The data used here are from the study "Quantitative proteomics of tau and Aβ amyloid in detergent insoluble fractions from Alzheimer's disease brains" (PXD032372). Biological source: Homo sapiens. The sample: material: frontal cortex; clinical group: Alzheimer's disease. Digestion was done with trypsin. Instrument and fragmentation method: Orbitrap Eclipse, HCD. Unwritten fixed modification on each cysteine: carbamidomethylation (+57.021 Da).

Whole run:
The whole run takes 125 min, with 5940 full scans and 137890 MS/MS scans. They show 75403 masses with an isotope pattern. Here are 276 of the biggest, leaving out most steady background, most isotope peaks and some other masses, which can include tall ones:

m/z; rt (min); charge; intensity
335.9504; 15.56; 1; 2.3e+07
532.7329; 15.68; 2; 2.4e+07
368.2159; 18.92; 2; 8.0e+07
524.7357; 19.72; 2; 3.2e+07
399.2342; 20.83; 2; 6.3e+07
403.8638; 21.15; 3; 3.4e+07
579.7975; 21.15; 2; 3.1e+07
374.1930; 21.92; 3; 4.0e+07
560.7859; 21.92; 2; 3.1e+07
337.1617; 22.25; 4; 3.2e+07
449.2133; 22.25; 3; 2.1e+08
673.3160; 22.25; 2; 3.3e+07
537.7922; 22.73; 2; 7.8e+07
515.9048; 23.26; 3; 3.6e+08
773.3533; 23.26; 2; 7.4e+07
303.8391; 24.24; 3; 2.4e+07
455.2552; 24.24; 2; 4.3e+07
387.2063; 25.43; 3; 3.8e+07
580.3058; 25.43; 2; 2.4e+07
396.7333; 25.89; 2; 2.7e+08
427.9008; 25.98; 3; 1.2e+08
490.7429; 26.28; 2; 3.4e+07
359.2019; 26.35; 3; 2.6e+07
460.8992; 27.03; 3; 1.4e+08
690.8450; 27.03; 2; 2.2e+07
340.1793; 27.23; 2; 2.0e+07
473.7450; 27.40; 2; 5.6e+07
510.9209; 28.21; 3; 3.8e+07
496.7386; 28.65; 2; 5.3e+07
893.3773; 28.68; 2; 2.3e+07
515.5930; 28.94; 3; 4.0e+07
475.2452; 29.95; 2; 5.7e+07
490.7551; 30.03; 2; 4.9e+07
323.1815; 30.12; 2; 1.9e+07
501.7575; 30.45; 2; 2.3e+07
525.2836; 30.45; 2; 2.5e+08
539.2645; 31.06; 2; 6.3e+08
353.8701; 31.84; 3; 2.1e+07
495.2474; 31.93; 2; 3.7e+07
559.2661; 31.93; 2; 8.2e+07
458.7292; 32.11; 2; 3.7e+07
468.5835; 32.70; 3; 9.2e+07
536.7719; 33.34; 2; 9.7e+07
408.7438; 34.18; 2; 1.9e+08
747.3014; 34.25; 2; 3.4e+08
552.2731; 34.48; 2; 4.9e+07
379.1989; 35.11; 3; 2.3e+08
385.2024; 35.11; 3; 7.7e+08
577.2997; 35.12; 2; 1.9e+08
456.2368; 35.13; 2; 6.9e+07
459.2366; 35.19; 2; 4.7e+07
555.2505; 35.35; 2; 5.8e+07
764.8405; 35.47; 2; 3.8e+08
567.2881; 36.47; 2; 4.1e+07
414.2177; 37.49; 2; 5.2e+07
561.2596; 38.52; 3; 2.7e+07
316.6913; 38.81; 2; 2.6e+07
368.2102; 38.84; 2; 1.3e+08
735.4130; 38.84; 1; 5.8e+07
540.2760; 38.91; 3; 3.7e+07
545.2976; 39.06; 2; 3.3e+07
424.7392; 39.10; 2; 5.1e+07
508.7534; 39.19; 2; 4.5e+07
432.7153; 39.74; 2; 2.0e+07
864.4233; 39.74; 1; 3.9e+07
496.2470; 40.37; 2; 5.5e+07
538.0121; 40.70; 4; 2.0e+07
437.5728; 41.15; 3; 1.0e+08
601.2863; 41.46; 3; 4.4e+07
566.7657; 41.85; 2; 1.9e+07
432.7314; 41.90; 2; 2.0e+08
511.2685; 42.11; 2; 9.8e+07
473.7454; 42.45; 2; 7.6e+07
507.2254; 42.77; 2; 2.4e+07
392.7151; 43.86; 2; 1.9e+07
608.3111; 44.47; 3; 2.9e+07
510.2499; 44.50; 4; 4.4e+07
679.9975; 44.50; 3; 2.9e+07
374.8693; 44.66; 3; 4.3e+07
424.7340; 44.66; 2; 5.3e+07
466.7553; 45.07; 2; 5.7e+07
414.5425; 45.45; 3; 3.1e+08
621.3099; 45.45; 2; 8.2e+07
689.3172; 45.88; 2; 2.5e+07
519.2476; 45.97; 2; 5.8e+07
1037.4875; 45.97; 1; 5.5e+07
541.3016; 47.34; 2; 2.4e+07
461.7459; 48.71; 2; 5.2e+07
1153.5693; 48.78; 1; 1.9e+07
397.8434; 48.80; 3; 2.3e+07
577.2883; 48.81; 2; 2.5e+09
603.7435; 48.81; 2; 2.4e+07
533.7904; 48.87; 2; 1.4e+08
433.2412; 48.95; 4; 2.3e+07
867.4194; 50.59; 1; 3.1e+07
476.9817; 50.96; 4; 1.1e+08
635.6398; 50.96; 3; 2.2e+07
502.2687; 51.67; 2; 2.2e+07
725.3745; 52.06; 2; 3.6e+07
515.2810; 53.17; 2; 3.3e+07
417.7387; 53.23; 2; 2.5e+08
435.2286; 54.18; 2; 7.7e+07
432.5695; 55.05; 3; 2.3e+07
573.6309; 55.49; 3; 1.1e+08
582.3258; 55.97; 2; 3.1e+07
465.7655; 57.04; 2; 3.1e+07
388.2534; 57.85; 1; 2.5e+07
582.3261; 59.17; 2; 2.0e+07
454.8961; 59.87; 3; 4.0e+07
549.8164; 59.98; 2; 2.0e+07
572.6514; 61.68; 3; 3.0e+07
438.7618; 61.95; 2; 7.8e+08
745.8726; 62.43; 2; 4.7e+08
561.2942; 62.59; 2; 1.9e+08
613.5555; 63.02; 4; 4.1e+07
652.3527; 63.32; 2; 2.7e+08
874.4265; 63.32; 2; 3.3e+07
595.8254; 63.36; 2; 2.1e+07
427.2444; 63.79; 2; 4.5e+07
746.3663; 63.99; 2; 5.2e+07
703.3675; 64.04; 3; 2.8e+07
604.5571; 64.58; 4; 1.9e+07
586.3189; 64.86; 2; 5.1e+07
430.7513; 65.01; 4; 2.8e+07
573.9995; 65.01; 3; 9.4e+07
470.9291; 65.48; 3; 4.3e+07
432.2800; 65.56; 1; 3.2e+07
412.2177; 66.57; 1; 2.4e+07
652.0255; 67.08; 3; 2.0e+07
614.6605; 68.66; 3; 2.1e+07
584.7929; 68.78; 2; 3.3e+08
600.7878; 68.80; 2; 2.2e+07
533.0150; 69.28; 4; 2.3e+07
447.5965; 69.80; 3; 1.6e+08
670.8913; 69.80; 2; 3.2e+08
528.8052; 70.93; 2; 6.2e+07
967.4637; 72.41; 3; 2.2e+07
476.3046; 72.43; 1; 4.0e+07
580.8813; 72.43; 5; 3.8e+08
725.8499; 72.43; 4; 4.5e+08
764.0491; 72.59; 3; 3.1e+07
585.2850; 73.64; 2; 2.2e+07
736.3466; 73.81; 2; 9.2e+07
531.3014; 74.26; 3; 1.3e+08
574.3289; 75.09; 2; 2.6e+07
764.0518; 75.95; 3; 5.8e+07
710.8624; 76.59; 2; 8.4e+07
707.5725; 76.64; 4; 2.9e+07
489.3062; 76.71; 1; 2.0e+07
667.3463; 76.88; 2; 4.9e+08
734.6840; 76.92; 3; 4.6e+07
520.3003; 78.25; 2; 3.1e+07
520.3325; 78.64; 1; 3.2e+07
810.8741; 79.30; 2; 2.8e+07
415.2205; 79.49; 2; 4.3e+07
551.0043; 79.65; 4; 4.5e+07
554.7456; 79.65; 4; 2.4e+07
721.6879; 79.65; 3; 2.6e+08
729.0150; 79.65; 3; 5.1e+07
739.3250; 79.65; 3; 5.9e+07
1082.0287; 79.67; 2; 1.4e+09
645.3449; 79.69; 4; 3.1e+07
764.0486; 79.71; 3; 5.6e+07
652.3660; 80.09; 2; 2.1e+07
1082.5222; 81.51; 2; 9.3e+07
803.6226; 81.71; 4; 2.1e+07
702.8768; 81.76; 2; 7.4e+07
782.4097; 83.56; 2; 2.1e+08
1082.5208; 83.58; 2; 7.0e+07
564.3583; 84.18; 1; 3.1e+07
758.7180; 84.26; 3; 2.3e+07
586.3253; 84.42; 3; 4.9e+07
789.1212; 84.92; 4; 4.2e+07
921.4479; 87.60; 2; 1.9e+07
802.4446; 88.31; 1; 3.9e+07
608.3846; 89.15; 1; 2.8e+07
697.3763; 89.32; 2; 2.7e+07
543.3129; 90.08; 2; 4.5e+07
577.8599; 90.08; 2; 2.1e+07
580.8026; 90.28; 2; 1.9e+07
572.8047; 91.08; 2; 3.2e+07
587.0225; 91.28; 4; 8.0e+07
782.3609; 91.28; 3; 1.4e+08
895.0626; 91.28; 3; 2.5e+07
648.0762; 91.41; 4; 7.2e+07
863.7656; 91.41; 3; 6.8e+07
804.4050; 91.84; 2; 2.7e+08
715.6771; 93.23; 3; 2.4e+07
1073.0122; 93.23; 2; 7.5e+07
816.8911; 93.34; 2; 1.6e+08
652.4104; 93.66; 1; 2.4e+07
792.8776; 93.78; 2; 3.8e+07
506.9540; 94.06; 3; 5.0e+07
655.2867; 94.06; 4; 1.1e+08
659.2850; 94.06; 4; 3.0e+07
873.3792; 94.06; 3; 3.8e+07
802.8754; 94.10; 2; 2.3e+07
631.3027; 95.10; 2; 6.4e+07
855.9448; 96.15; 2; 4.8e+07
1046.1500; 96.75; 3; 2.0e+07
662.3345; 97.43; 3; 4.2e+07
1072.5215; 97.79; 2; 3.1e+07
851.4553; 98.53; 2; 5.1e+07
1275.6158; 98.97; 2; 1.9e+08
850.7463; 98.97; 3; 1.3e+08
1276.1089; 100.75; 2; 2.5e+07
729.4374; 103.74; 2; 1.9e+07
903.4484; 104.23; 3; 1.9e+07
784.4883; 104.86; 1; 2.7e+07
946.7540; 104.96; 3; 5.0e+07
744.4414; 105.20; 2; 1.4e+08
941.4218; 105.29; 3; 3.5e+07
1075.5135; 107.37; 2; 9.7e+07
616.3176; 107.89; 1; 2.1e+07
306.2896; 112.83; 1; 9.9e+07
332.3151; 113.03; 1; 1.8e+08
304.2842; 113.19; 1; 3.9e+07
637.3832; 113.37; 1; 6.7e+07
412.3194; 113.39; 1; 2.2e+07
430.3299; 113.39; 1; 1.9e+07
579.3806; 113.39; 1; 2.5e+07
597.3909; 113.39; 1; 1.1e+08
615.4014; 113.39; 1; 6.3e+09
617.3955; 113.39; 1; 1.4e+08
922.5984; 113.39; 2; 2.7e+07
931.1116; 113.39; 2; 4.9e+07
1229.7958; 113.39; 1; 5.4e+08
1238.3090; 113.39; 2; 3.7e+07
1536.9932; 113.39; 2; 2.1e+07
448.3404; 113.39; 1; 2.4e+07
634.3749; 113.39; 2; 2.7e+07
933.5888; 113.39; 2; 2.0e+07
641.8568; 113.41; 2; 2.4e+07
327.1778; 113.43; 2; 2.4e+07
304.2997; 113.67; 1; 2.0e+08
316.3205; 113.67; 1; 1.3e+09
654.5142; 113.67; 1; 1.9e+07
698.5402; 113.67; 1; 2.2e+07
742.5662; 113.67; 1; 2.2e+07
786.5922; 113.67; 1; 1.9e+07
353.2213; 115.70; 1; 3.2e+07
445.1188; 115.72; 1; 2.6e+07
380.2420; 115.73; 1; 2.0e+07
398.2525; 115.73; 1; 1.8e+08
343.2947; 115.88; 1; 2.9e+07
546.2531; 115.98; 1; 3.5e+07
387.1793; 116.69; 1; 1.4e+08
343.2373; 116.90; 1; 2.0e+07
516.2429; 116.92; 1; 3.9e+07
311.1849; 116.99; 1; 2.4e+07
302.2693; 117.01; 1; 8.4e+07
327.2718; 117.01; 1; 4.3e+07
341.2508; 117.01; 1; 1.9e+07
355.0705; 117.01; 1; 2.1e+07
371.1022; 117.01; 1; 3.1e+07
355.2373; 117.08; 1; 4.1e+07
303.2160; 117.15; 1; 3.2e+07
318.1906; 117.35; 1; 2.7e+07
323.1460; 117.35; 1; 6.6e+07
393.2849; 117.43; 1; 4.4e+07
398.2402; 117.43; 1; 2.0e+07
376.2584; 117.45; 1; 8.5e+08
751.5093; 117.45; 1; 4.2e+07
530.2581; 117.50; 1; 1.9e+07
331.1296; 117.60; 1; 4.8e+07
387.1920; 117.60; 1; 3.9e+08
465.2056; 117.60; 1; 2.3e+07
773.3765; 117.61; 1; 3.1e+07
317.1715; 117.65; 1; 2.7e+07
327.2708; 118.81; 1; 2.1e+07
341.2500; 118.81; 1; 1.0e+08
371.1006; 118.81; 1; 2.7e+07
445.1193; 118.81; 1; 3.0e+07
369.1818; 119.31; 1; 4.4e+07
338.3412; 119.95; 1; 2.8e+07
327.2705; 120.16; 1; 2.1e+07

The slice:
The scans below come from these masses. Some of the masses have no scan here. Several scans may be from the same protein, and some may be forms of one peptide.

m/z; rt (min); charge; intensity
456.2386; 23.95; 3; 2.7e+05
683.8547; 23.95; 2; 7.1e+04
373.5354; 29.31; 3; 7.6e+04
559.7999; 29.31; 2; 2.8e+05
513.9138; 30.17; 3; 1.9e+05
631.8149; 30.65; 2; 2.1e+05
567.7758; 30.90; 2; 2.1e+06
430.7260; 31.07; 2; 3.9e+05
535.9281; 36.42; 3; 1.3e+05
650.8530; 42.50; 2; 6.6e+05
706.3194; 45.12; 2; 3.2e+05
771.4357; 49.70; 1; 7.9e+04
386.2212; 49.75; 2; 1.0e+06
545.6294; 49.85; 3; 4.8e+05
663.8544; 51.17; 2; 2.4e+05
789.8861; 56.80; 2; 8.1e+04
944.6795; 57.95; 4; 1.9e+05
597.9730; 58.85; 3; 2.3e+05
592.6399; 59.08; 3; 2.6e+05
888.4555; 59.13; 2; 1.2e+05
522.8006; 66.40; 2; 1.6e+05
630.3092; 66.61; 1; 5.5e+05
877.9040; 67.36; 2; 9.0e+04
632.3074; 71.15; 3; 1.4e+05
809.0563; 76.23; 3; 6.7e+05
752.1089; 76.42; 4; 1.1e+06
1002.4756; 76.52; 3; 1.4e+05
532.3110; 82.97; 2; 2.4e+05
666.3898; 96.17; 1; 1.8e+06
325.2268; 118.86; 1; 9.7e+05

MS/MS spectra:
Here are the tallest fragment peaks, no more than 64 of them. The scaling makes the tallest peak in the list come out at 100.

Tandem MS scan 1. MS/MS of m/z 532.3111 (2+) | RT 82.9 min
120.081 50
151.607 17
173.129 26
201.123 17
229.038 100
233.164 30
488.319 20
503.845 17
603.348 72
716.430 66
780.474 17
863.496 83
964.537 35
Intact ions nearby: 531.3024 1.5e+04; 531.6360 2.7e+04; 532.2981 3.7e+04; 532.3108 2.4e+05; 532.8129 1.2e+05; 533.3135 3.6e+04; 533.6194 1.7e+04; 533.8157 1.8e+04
Call: VTFIDTVLR [high, 99%]
From: Autophagy-related protein 2 homolog B (ATG2B, Q96BY7)
Ion assignments: 120.081 [F immonium], 173.129 [a2+], 201.123 [b2+], 488.319 [y4+], 603.348 [y5+], 716.430 [y6+], 863.496 [y7+], 964.537 [y8+]

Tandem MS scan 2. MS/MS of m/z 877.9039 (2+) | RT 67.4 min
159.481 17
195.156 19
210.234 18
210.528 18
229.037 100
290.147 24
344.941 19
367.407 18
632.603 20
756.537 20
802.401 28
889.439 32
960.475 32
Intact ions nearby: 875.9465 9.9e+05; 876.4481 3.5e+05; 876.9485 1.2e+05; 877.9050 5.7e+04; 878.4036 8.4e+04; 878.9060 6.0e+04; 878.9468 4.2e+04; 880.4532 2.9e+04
Call: ISDFGQM(ox)ASGLNIDDR [fairly high, 90%]
From: Microtubule-associated protein 2 (MAP2, P11137)
Ion assignments: 290.147 [y2+], 802.401 [y7+], 889.439 [y8+], 960.475 [y9+]

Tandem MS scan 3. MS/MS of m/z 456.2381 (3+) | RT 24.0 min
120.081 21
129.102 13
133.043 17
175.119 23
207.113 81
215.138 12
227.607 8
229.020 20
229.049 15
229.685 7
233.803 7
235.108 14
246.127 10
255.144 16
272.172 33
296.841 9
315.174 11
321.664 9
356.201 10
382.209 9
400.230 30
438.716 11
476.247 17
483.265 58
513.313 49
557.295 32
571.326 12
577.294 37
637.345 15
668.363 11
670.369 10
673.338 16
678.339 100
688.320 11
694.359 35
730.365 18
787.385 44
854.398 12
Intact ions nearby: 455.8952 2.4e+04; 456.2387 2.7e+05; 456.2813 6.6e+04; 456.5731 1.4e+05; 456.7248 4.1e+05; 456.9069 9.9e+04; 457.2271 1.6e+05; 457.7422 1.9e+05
Call: GTRPAPGGCIQPR [high, 99%]
From: Calcium/calmodulin-dependent protein kinase kinase 2 (CAMKK2, Q96RR4)
Ion assignments: 133.043 [C(cam) immonium], 175.119 [y1+], 255.144 [y2-NH3+], 272.172 [y2+], 315.174 [b3+], 400.230 [y3+], 483.265 [b5+], 513.313 [y4+], 637.345 [b7+], 673.338 [y5+], 694.359 [b8+], 730.365 [y6+], 787.385 [y7+], 854.398 [b9+]

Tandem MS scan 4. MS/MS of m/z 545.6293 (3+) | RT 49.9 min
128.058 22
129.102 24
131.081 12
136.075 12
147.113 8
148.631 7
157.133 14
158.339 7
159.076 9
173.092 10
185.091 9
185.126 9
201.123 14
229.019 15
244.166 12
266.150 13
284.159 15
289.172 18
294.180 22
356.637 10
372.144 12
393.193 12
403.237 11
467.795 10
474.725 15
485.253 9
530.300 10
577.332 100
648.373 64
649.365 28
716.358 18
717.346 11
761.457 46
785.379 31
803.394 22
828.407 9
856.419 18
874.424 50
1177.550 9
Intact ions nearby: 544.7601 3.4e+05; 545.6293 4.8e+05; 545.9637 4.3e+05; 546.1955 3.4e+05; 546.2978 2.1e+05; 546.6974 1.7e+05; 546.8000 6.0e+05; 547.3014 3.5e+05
Call: KTTAAGGESALAPSVFK [high, 99%]
From: Microtubule-associated protein 2 (MAP2, P11137)
Ion assignments: 129.102 [y1-H2O+], 131.081 [int. SA-CO], 147.113 [y1+], 159.076 [int. SA], 173.092 [int. TA], 185.091 [int. PS], 266.150 [int. PSV-H2O], 284.159 [int. PSV], 289.172 [y5++], 294.180 [y2+], 393.193 [b9-H2O++], 485.253 [b11-H2O++], 530.300 [b6+], 577.332 [y5+], 648.373 [y6+], 716.358 [b8+], 761.457 [y7+], 785.379 [b9-H2O+], 803.394 [b9+], 856.419 [b10-H2O+], 874.424 [b10+]

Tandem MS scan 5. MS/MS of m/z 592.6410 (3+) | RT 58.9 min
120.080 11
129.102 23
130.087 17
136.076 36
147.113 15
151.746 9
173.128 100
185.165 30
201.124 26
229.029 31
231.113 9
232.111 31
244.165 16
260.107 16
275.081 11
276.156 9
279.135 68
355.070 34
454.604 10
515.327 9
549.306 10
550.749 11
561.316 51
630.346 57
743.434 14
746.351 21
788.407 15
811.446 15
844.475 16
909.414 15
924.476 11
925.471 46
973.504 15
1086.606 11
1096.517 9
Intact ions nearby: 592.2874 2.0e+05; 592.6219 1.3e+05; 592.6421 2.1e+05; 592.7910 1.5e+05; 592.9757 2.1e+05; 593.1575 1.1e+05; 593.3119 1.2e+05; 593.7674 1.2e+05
Call: SIMTEQLETIPKEEK [high, 99%]
From: Microtubule-associated protein 2 (MAP2, P11137)
Ion assignments: 129.102 [y1-H2O+], 130.087 [y1-NH3+], 147.113 [y1+], 173.128 [a2+], 201.124 [b2+], 276.156 [y2+], 630.346 [y5+], 743.434 [y6+], 788.407 [y13++], 844.475 [y7+], 973.504 [y8+], 1086.606 [y9+]

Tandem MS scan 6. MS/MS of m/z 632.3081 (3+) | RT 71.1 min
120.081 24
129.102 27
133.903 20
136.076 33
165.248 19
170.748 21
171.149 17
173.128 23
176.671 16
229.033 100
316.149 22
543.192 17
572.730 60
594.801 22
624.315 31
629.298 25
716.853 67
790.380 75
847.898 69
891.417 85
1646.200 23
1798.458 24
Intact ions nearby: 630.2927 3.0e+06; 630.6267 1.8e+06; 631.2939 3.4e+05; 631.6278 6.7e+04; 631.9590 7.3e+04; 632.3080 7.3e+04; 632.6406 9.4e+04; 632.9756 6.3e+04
Call: ISDFGQMASGLNIDDRR [fairly high, 90%]
From: Microtubule-associated protein 2 (MAP2, P11137)
Ion assignments: 120.081 [F immonium], 173.128 [a2+], 316.149 [b3+], 624.315 [y11++], 716.853 [y13++], 790.380 [y14++], 847.898 [y15++], 891.417 [y16++]

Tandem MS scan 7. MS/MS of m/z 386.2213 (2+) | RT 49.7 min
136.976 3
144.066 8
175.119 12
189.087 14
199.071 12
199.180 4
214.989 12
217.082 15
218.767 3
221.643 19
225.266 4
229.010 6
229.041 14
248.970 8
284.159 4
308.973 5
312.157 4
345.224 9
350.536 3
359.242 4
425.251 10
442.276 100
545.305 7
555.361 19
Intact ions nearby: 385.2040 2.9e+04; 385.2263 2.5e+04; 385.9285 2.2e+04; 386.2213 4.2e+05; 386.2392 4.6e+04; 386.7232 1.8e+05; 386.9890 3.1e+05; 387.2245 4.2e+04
Call: DTLPGLR [high, 98%]
From: Dynamin-1 (DNM1, Q05193)
Ion assignments: 175.119 [y1+], 189.087 [a2+], 199.071 [b2-H2O+], 217.082 [b2+], 221.643 [y4++], 312.157 [b3-H2O+], 345.224 [y3+], 425.251 [y4-NH3+], 442.276 [y4+], 555.361 [y5+]

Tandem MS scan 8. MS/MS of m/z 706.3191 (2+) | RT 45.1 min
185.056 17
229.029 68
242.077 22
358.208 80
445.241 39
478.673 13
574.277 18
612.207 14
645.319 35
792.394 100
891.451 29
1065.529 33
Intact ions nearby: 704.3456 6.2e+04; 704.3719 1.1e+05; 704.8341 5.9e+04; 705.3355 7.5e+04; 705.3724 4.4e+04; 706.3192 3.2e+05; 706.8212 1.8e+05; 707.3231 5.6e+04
Call: DSGSSSVFAESPGGK [high, 99%]
From: SRC kinase signaling inhibitor 1 (SRCIN1, Q9C0H9)
Ion assignments: 185.056 [b2-H2O+], 242.077 [b3-H2O+], 358.208 [y4+], 445.241 [y5+], 574.277 [y6+], 645.319 [y7+], 792.394 [y8+], 891.451 [y9+], 1065.529 [y11+]

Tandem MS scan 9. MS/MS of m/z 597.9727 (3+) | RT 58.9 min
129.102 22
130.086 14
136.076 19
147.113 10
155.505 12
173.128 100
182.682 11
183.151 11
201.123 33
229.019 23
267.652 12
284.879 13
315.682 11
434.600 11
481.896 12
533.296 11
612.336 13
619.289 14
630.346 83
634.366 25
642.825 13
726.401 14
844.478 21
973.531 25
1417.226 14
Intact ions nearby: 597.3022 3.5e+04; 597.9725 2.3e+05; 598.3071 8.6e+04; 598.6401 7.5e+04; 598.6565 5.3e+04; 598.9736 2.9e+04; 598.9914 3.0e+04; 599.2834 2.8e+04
Compared with scan 5, the neutral mass is about 16.00 Da heavier. The peaks in common include that scan's b2+, y1+, y5+ and y7+.
Call: SIM(ox)TEQLETIPKEEK [fairly high, 90%]
From: Microtubule-associated protein 2 (MAP2, P11137)
Ion assignments: 129.102 [y1-H2O+], 130.086 [y1-NH3+], 147.113 [y1+], 173.128 [a2+], 201.123 [b2+], 315.682 [y5++], 533.296 [y4+], 612.336 [y5-H2O+], 630.346 [y5+], 726.401 [y6-NH3+], 844.478 [y7+], 973.531 [y8+]

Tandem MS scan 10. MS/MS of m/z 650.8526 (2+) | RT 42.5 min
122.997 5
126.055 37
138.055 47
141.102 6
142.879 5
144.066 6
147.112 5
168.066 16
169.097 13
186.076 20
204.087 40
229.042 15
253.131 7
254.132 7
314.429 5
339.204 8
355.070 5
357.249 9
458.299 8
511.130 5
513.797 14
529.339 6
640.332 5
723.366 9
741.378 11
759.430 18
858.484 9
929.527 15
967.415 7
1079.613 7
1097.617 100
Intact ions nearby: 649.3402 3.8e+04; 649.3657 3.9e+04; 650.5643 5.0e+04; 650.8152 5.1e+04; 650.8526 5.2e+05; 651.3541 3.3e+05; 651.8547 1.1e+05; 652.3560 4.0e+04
Call: APAVTEATPLK, carrying O-linked sugar of composition HexNAc1 (+203.079 Da) at an undetermined site [fairly high, 90%]
From: Ankyrin-3 (ANK3, Q12955)
Ion assignments: 138.055 [oxonium HexNAc fragment], 141.102 [a2+], 144.066 [oxonium HexNAc fragment], 147.112 [y1+], 168.066 [oxonium HexNAc-2H2O], 169.097 [b2+], 186.076 [oxonium HexNAc-H2O], 204.087 [oxonium HexNAc], 339.204 [b4+], 357.249 [y3+], 458.299 [y4+], 513.797 [y10++], 529.339 [y5+], 640.332 [b7+], 723.366 [b8-H2O+], 741.378 [b8+], 759.430 [y7+], 858.484 [y8+], 929.527 [y9+], 1097.617 [Y0+]

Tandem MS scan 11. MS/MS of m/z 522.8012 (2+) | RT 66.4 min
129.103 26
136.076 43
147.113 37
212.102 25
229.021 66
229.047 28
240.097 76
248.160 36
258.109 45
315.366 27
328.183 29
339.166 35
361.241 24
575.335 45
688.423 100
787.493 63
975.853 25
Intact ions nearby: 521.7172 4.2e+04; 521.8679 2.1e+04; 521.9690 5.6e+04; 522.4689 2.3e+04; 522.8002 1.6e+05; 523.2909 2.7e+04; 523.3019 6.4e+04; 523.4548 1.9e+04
Call: EQVLDVLTK [high, 99%]
From: NAD-capped RNA hydrolase NUDT12 (NUDT12, Q9BQG2)
Ion assignments: 129.103 [y1-H2O+], 147.113 [y1+], 240.097 [b2-H2O+], 248.160 [y2+], 258.109 [b2+], 339.166 [b3-H2O+], 361.241 [y3+], 575.335 [y5+], 688.423 [y6+], 787.493 [y7+]

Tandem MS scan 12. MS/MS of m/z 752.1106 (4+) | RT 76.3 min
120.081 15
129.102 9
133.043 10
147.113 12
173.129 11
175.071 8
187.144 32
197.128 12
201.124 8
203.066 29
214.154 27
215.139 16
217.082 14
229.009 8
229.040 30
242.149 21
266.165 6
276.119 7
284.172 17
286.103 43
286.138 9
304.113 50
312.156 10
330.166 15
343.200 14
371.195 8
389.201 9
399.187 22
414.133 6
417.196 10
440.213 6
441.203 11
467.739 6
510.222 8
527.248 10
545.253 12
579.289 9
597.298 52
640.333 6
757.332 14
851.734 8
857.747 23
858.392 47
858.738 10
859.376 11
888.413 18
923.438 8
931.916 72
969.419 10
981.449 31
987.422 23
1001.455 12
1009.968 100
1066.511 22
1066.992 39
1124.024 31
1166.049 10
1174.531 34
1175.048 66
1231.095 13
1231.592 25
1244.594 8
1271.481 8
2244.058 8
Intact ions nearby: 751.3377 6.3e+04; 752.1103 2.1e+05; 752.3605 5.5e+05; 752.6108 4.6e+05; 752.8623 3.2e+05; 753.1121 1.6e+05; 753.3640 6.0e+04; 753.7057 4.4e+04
Call: SDTLQITDLGVSGAREEFVETCPSEHK [high, 99%]
From: Microtubule-associated protein 2 (MAP2, P11137)
Ion assignments: 120.081 [F immonium], 129.102 [y1-H2O+], 133.043 [C(cam) immonium], 147.113 [y1+], 175.071 [a2+], 187.144 [int. TL-CO], 197.128 [int. TL-H2O], 203.066 [b2+], 214.154 [int. LQ-CO], 215.139 [int. TL], 217.082 [int. DT], 242.149 [int. LQ], 276.119 [a3+], 284.172 [y2+], 286.103 [b3-H2O+], 286.138 [int. DLG], 304.113 [b3+], 312.156 [int. DTL-H2O], 330.166 [int. DTL], 343.200 [int. TLQ], 389.201 [a4+], 399.187 [b4-H2O+], 417.196 [b4+], 527.248 [b5-H2O+], 545.253 [b5+], 579.289 [y5-H2O+], 597.298 [y5+], 640.333 [b6-H2O+], 757.332 [y6+], 858.392 [y7+], 888.413 [y15++], 931.916 [y16++], 969.419 [y8-H2O+], 981.449 [y17++], 987.422 [y8+], 1001.455 [y18-NH3++], 1009.968 [y18++], 1066.511 [y19++], 1124.024 [y20++], 1166.049 [y21-NH3++], 1174.531 [y21++], 1231.095 [y22++], 1231.592 [y22++ iso1], 1244.594 [b23-H2O++]

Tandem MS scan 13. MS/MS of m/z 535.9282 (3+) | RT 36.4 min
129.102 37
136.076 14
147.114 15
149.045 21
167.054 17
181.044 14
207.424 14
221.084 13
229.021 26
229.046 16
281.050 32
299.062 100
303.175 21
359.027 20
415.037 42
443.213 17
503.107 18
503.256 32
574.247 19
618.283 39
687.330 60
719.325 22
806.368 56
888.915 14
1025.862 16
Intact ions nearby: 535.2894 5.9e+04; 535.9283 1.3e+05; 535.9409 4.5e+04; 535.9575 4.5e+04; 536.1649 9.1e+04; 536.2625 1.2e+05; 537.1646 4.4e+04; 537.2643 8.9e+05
Call: KADGSDLISTDAEQR [high, 99%]
From: PEX5-related protein (PEX5L, Q8IYB4)
Ion assignments: 303.175 [y2+], 503.256 [y4+], 574.247 [b6+], 618.283 [y5+], 687.330 [b7+], 719.325 [y6+], 806.368 [y7+]

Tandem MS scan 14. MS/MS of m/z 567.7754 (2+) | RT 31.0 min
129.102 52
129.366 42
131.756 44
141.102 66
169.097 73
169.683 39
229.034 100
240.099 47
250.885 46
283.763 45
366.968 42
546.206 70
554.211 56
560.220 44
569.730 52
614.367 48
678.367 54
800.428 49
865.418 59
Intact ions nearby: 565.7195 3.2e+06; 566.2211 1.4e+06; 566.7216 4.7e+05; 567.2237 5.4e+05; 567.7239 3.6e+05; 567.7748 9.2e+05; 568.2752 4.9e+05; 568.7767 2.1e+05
Call: unassigned

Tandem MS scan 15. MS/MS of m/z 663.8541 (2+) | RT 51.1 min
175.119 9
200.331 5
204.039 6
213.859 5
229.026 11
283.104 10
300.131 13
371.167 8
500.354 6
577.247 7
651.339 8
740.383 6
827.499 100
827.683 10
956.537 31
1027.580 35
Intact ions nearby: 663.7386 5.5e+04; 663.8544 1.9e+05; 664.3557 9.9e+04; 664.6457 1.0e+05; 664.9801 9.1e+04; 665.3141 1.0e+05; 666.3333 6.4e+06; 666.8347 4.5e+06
Call: GNQAEPTEVIIR [fairly high, 90%]
From: Ankyrin-3 (ANK3, Q12955)
Ion assignments: 175.119 [y1+], 283.104 [b3-NH3+], 300.131 [b3+], 371.167 [b4+], 500.354 [y4+], 827.499 [y7+], 956.537 [y8+], 1027.580 [y9+]

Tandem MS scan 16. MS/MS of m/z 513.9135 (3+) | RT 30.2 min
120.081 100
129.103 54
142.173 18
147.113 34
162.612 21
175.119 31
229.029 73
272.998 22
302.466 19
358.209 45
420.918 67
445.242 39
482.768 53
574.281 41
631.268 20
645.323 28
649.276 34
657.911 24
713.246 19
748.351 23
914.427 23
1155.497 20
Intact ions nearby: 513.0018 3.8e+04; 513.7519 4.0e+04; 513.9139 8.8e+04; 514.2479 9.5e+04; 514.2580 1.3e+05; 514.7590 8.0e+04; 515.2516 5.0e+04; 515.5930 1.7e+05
Against scan 8, this peptide measures about 128.10 Da heavier. The peaks in common include that scan's y4+, y5+, y6+ and y7+.
Call: KDSGSSSVFAESPGGK [fairly high, 90%]
From: SRC kinase signaling inhibitor 1 (SRCIN1, Q9C0H9)
Ion assignments: 120.081 [F immonium], 129.103 [y1-H2O+], 147.113 [y1+], 358.209 [y4+], 445.242 [y5+], 574.281 [y6+], 631.268 [b7-H2O+], 645.323 [y7+], 649.276 [b7+], 748.351 [b8+]

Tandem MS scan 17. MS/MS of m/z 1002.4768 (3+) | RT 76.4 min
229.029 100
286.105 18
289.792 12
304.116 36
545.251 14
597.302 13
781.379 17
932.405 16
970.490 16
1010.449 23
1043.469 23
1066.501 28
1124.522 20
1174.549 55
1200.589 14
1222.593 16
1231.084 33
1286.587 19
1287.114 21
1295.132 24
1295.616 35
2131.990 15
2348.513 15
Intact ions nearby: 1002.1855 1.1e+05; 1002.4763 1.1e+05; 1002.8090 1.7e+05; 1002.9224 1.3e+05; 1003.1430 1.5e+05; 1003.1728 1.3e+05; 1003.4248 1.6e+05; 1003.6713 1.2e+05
The same neutral mass as scan 12, in a different charge state and at about the same time. Shared peaks include scan 12's b3+, b5+, y5+, y19++, y21++ and y22++.
Call: SDTLQITDLGVSGAREEFVETCPSEHK [low, 60%]
From: Microtubule-associated protein 2 (MAP2, P11137), if the peptide is right
Ion assignments: 286.105 [b3-H2O+], 304.116 [b3+], 545.251 [b5+], 597.302 [y5+], 970.490 [b9-NH3+], 1066.501 [y19++], 1174.549 [y21++], 1222.593 [y22-NH3++], 1231.084 [y22++], 1286.587 [y23-NH3++], 1295.132 [y23++], 2131.990 [y19+]

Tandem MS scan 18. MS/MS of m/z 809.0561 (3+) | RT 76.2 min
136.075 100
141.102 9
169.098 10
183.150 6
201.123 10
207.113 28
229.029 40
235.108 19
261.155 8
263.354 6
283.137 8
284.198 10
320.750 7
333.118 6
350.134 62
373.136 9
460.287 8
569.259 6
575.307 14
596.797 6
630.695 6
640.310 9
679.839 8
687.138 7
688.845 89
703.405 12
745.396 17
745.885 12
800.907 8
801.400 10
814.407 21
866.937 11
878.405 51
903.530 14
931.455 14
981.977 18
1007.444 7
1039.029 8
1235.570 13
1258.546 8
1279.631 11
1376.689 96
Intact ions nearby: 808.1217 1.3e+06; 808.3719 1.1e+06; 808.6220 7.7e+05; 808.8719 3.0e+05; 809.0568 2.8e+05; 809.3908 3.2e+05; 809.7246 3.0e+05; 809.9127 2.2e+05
Call: YADLTEDQLPSCESLKDTIAR [high, 99%]
From: Phosphoglycerate mutase 1 (PGAM1, P18669)
Ion assignments: 136.075 [Y immonium], 201.123 [int. SL], 207.113 [a2+], 235.108 [b2+], 350.134 [b3+], 373.136 [int. EDQ], 460.287 [y4+], 575.307 [y5+], 596.797 [y10++], 640.310 [y11++], 679.839 [y12-H2O++], 688.845 [y12++], 703.405 [y6+], 745.396 [y13++], 800.907 [y14-NH3++], 866.937 [y15++], 903.530 [y8+], 931.455 [y16++], 981.977 [y17++], 1279.631 [y11+], 1376.689 [y12+]

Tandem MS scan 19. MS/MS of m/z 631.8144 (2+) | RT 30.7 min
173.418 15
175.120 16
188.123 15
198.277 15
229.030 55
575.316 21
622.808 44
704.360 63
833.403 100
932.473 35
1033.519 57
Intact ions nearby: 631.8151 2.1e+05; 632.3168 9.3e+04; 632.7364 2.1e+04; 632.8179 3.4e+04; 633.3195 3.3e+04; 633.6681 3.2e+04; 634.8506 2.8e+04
Call: QTTVEETAVER [high, 99%]
From: Ankyrin-3 (ANK3, Q12955)
Ion assignments: 175.120 [y1+], 575.316 [y5+], 622.808 [prec-H2O++], 704.360 [y6+], 833.403 [y7+], 932.473 [y8+], 1033.519 [y9+]

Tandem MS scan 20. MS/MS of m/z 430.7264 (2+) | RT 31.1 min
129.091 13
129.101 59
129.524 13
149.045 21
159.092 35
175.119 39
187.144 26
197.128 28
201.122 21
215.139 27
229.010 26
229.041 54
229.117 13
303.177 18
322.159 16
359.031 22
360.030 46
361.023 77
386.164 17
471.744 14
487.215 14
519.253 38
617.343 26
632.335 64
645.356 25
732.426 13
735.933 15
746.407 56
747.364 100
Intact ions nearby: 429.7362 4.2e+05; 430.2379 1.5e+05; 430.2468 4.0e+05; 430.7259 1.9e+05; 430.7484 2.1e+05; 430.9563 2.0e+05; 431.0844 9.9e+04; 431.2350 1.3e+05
Call: IDLSEQR [high, 98%]
From: NF-kappa-B inhibitor-interacting Ras-like protein 1 (NKIRAS1, Q9NYS0)
Ion assignments: 175.119 [y1+], 201.122 [a2+], 229.117 [b2+], 303.177 [y2+], 519.253 [y4+], 632.335 [y5+], 747.364 [y6+]

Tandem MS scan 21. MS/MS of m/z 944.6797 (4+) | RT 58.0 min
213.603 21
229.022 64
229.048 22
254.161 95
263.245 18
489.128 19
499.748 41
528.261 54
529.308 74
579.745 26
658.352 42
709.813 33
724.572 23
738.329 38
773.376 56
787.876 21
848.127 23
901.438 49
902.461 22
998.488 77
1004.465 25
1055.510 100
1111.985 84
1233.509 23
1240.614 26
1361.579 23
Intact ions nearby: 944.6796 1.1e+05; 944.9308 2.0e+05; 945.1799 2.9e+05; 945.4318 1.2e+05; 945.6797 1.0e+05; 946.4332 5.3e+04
Call: RPHPEDGDGQSLEGVSSSGDSAGLEAGQGPGADEPGLSR [fairly high, 90%]
From: Zinc finger and SCAN domain-containing protein 18 (ZSCAN18, Q8TBC5)
Ion assignments: 254.161 [b2+], 499.748 [y10++], 528.261 [y11++], 529.308 [y5+], 579.745 [b11-H2O++], 658.352 [y6+], 709.813 [b13++], 738.329 [b14++], 773.376 [y7+], 901.438 [y9+], 998.488 [y10+], 1055.510 [y11+], 1111.985 [b23++]

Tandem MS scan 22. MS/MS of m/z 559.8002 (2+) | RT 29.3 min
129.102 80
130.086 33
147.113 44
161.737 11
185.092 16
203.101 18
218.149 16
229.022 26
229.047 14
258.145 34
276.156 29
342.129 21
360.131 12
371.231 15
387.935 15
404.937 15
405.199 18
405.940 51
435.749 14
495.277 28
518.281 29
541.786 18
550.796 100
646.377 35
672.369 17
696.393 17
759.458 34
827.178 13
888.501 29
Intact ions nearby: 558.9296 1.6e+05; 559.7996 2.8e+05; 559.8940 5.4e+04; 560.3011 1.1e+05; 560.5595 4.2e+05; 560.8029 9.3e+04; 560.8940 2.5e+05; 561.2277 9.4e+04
Call: ETELKLEEK [high, 99%]
From: Microtubule-associated protein 2 (MAP2, P11137)
Ion assignments: 129.102 [y1-H2O+], 130.086 [y1-NH3+], 147.113 [y1+], 203.101 [a2+], 258.145 [y2-H2O+], 276.156 [y2+], 342.129 [b3-H2O+], 371.231 [y6-H2O++], 405.199 [y3+], 435.749 [y7-H2O++], 495.277 [y8++], 518.281 [y4+], 550.796 [prec-H2O++], 646.377 [y5+], 696.393 [b6-H2O+], 759.458 [y6+], 888.501 [y7+]

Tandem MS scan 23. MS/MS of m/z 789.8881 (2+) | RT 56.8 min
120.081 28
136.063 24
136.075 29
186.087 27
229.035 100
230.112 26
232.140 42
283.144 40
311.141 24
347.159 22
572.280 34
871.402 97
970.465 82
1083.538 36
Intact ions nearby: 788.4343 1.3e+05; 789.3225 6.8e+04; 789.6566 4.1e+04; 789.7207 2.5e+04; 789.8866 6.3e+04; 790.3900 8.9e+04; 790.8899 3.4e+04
Call: FYGQLVGNQPQN(deam)GR [fairly high, 90%]
From: Probable E3 ubiquitin-protein ligase DTX3 (DTX3, Q8N9I9)
Ion assignments: 120.081 [F immonium], 136.075 [Y immonium], 186.087 [int. GQ], 232.140 [y2+], 283.144 [a2+], 311.141 [b2+], 572.280 [y5+], 871.402 [y8+], 970.465 [y9+], 1083.538 [y10+]

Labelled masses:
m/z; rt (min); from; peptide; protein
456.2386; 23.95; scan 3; GTRPAPGGCIQPR; CAMKK2
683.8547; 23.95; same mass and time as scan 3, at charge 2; GTRPAPGGCIQPR; CAMKK2
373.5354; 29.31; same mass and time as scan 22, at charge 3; ETELKLEEK; MAP2
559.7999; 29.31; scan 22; ETELKLEEK; MAP2
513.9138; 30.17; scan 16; KDSGSSSVFAESPGGK; SRCIN1
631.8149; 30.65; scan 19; QTTVEETAVER; ANK3
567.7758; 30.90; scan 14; not assigned; -
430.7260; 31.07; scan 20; IDLSEQR; NKIRAS1
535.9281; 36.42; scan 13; KADGSDLISTDAEQR; PEX5L
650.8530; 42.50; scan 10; APAVTEATPLK with O-linked sugar of composition HexNAc1 (+203.079 Da) (unlocalised); ANK3
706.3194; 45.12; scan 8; DSGSSSVFAESPGGK; SRCIN1
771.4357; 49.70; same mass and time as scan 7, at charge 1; DTLPGLR; DNM1
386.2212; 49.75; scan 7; DTLPGLR; DNM1
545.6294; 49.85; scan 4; KTTAAGGESALAPSVFK; MAP2
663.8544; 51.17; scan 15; GNQAEPTEVIIR; ANK3
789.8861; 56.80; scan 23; FYGQLVGNQPQN(deam)GR; DTX3
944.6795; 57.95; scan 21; RPHPEDGDGQSLEGVSSSGDSAGLEAGQGPGADEPGLSR; ZSCAN18
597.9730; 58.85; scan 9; SIM(ox)TEQLETIPKEEK; MAP2
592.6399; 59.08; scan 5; SIMTEQLETIPKEEK; MAP2
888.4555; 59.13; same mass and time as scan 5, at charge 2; SIMTEQLETIPKEEK; MAP2
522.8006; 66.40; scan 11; EQVLDVLTK; NUDT12
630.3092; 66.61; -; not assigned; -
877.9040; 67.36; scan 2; ISDFGQM(ox)ASGLNIDDR; MAP2
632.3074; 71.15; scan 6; ISDFGQMASGLNIDDRR; MAP2
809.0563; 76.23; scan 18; YADLTEDQLPSCESLKDTIAR; PGAM1
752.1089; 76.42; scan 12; SDTLQITDLGVSGAREEFVETCPSEHK; MAP2
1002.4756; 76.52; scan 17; SDTLQITDLGVSGAREEFVETCPSEHK (uncertain); MAP2, if the peptide is right
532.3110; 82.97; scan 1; VTFIDTVLR; ATG2B
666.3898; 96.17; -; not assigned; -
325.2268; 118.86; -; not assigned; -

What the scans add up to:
- Scans 2, 4, 5, 6, 9, 12 and 22: 6 peptides of Microtubule-associated protein 2 (MAP2, P11137). These scans cover residues 439-447, 1050-1066, 1252-1278, 1398-1412 and 1505-1521 of its 1827 residues. Scan 17 may belong here too.
- Scans 8 and 16: 2 peptides of SRC kinase signaling inhibitor 1 (SRCIN1, Q9C0H9). These scans cover residues 511-526 of its 1183 residues.
- Scans 10, 15 and 19: 3 peptides of Ankyrin-3 (ANK3, Q12955). These scans cover residues 1602-1612, 2337-2348 and 3220-3230 of its 4377 residues.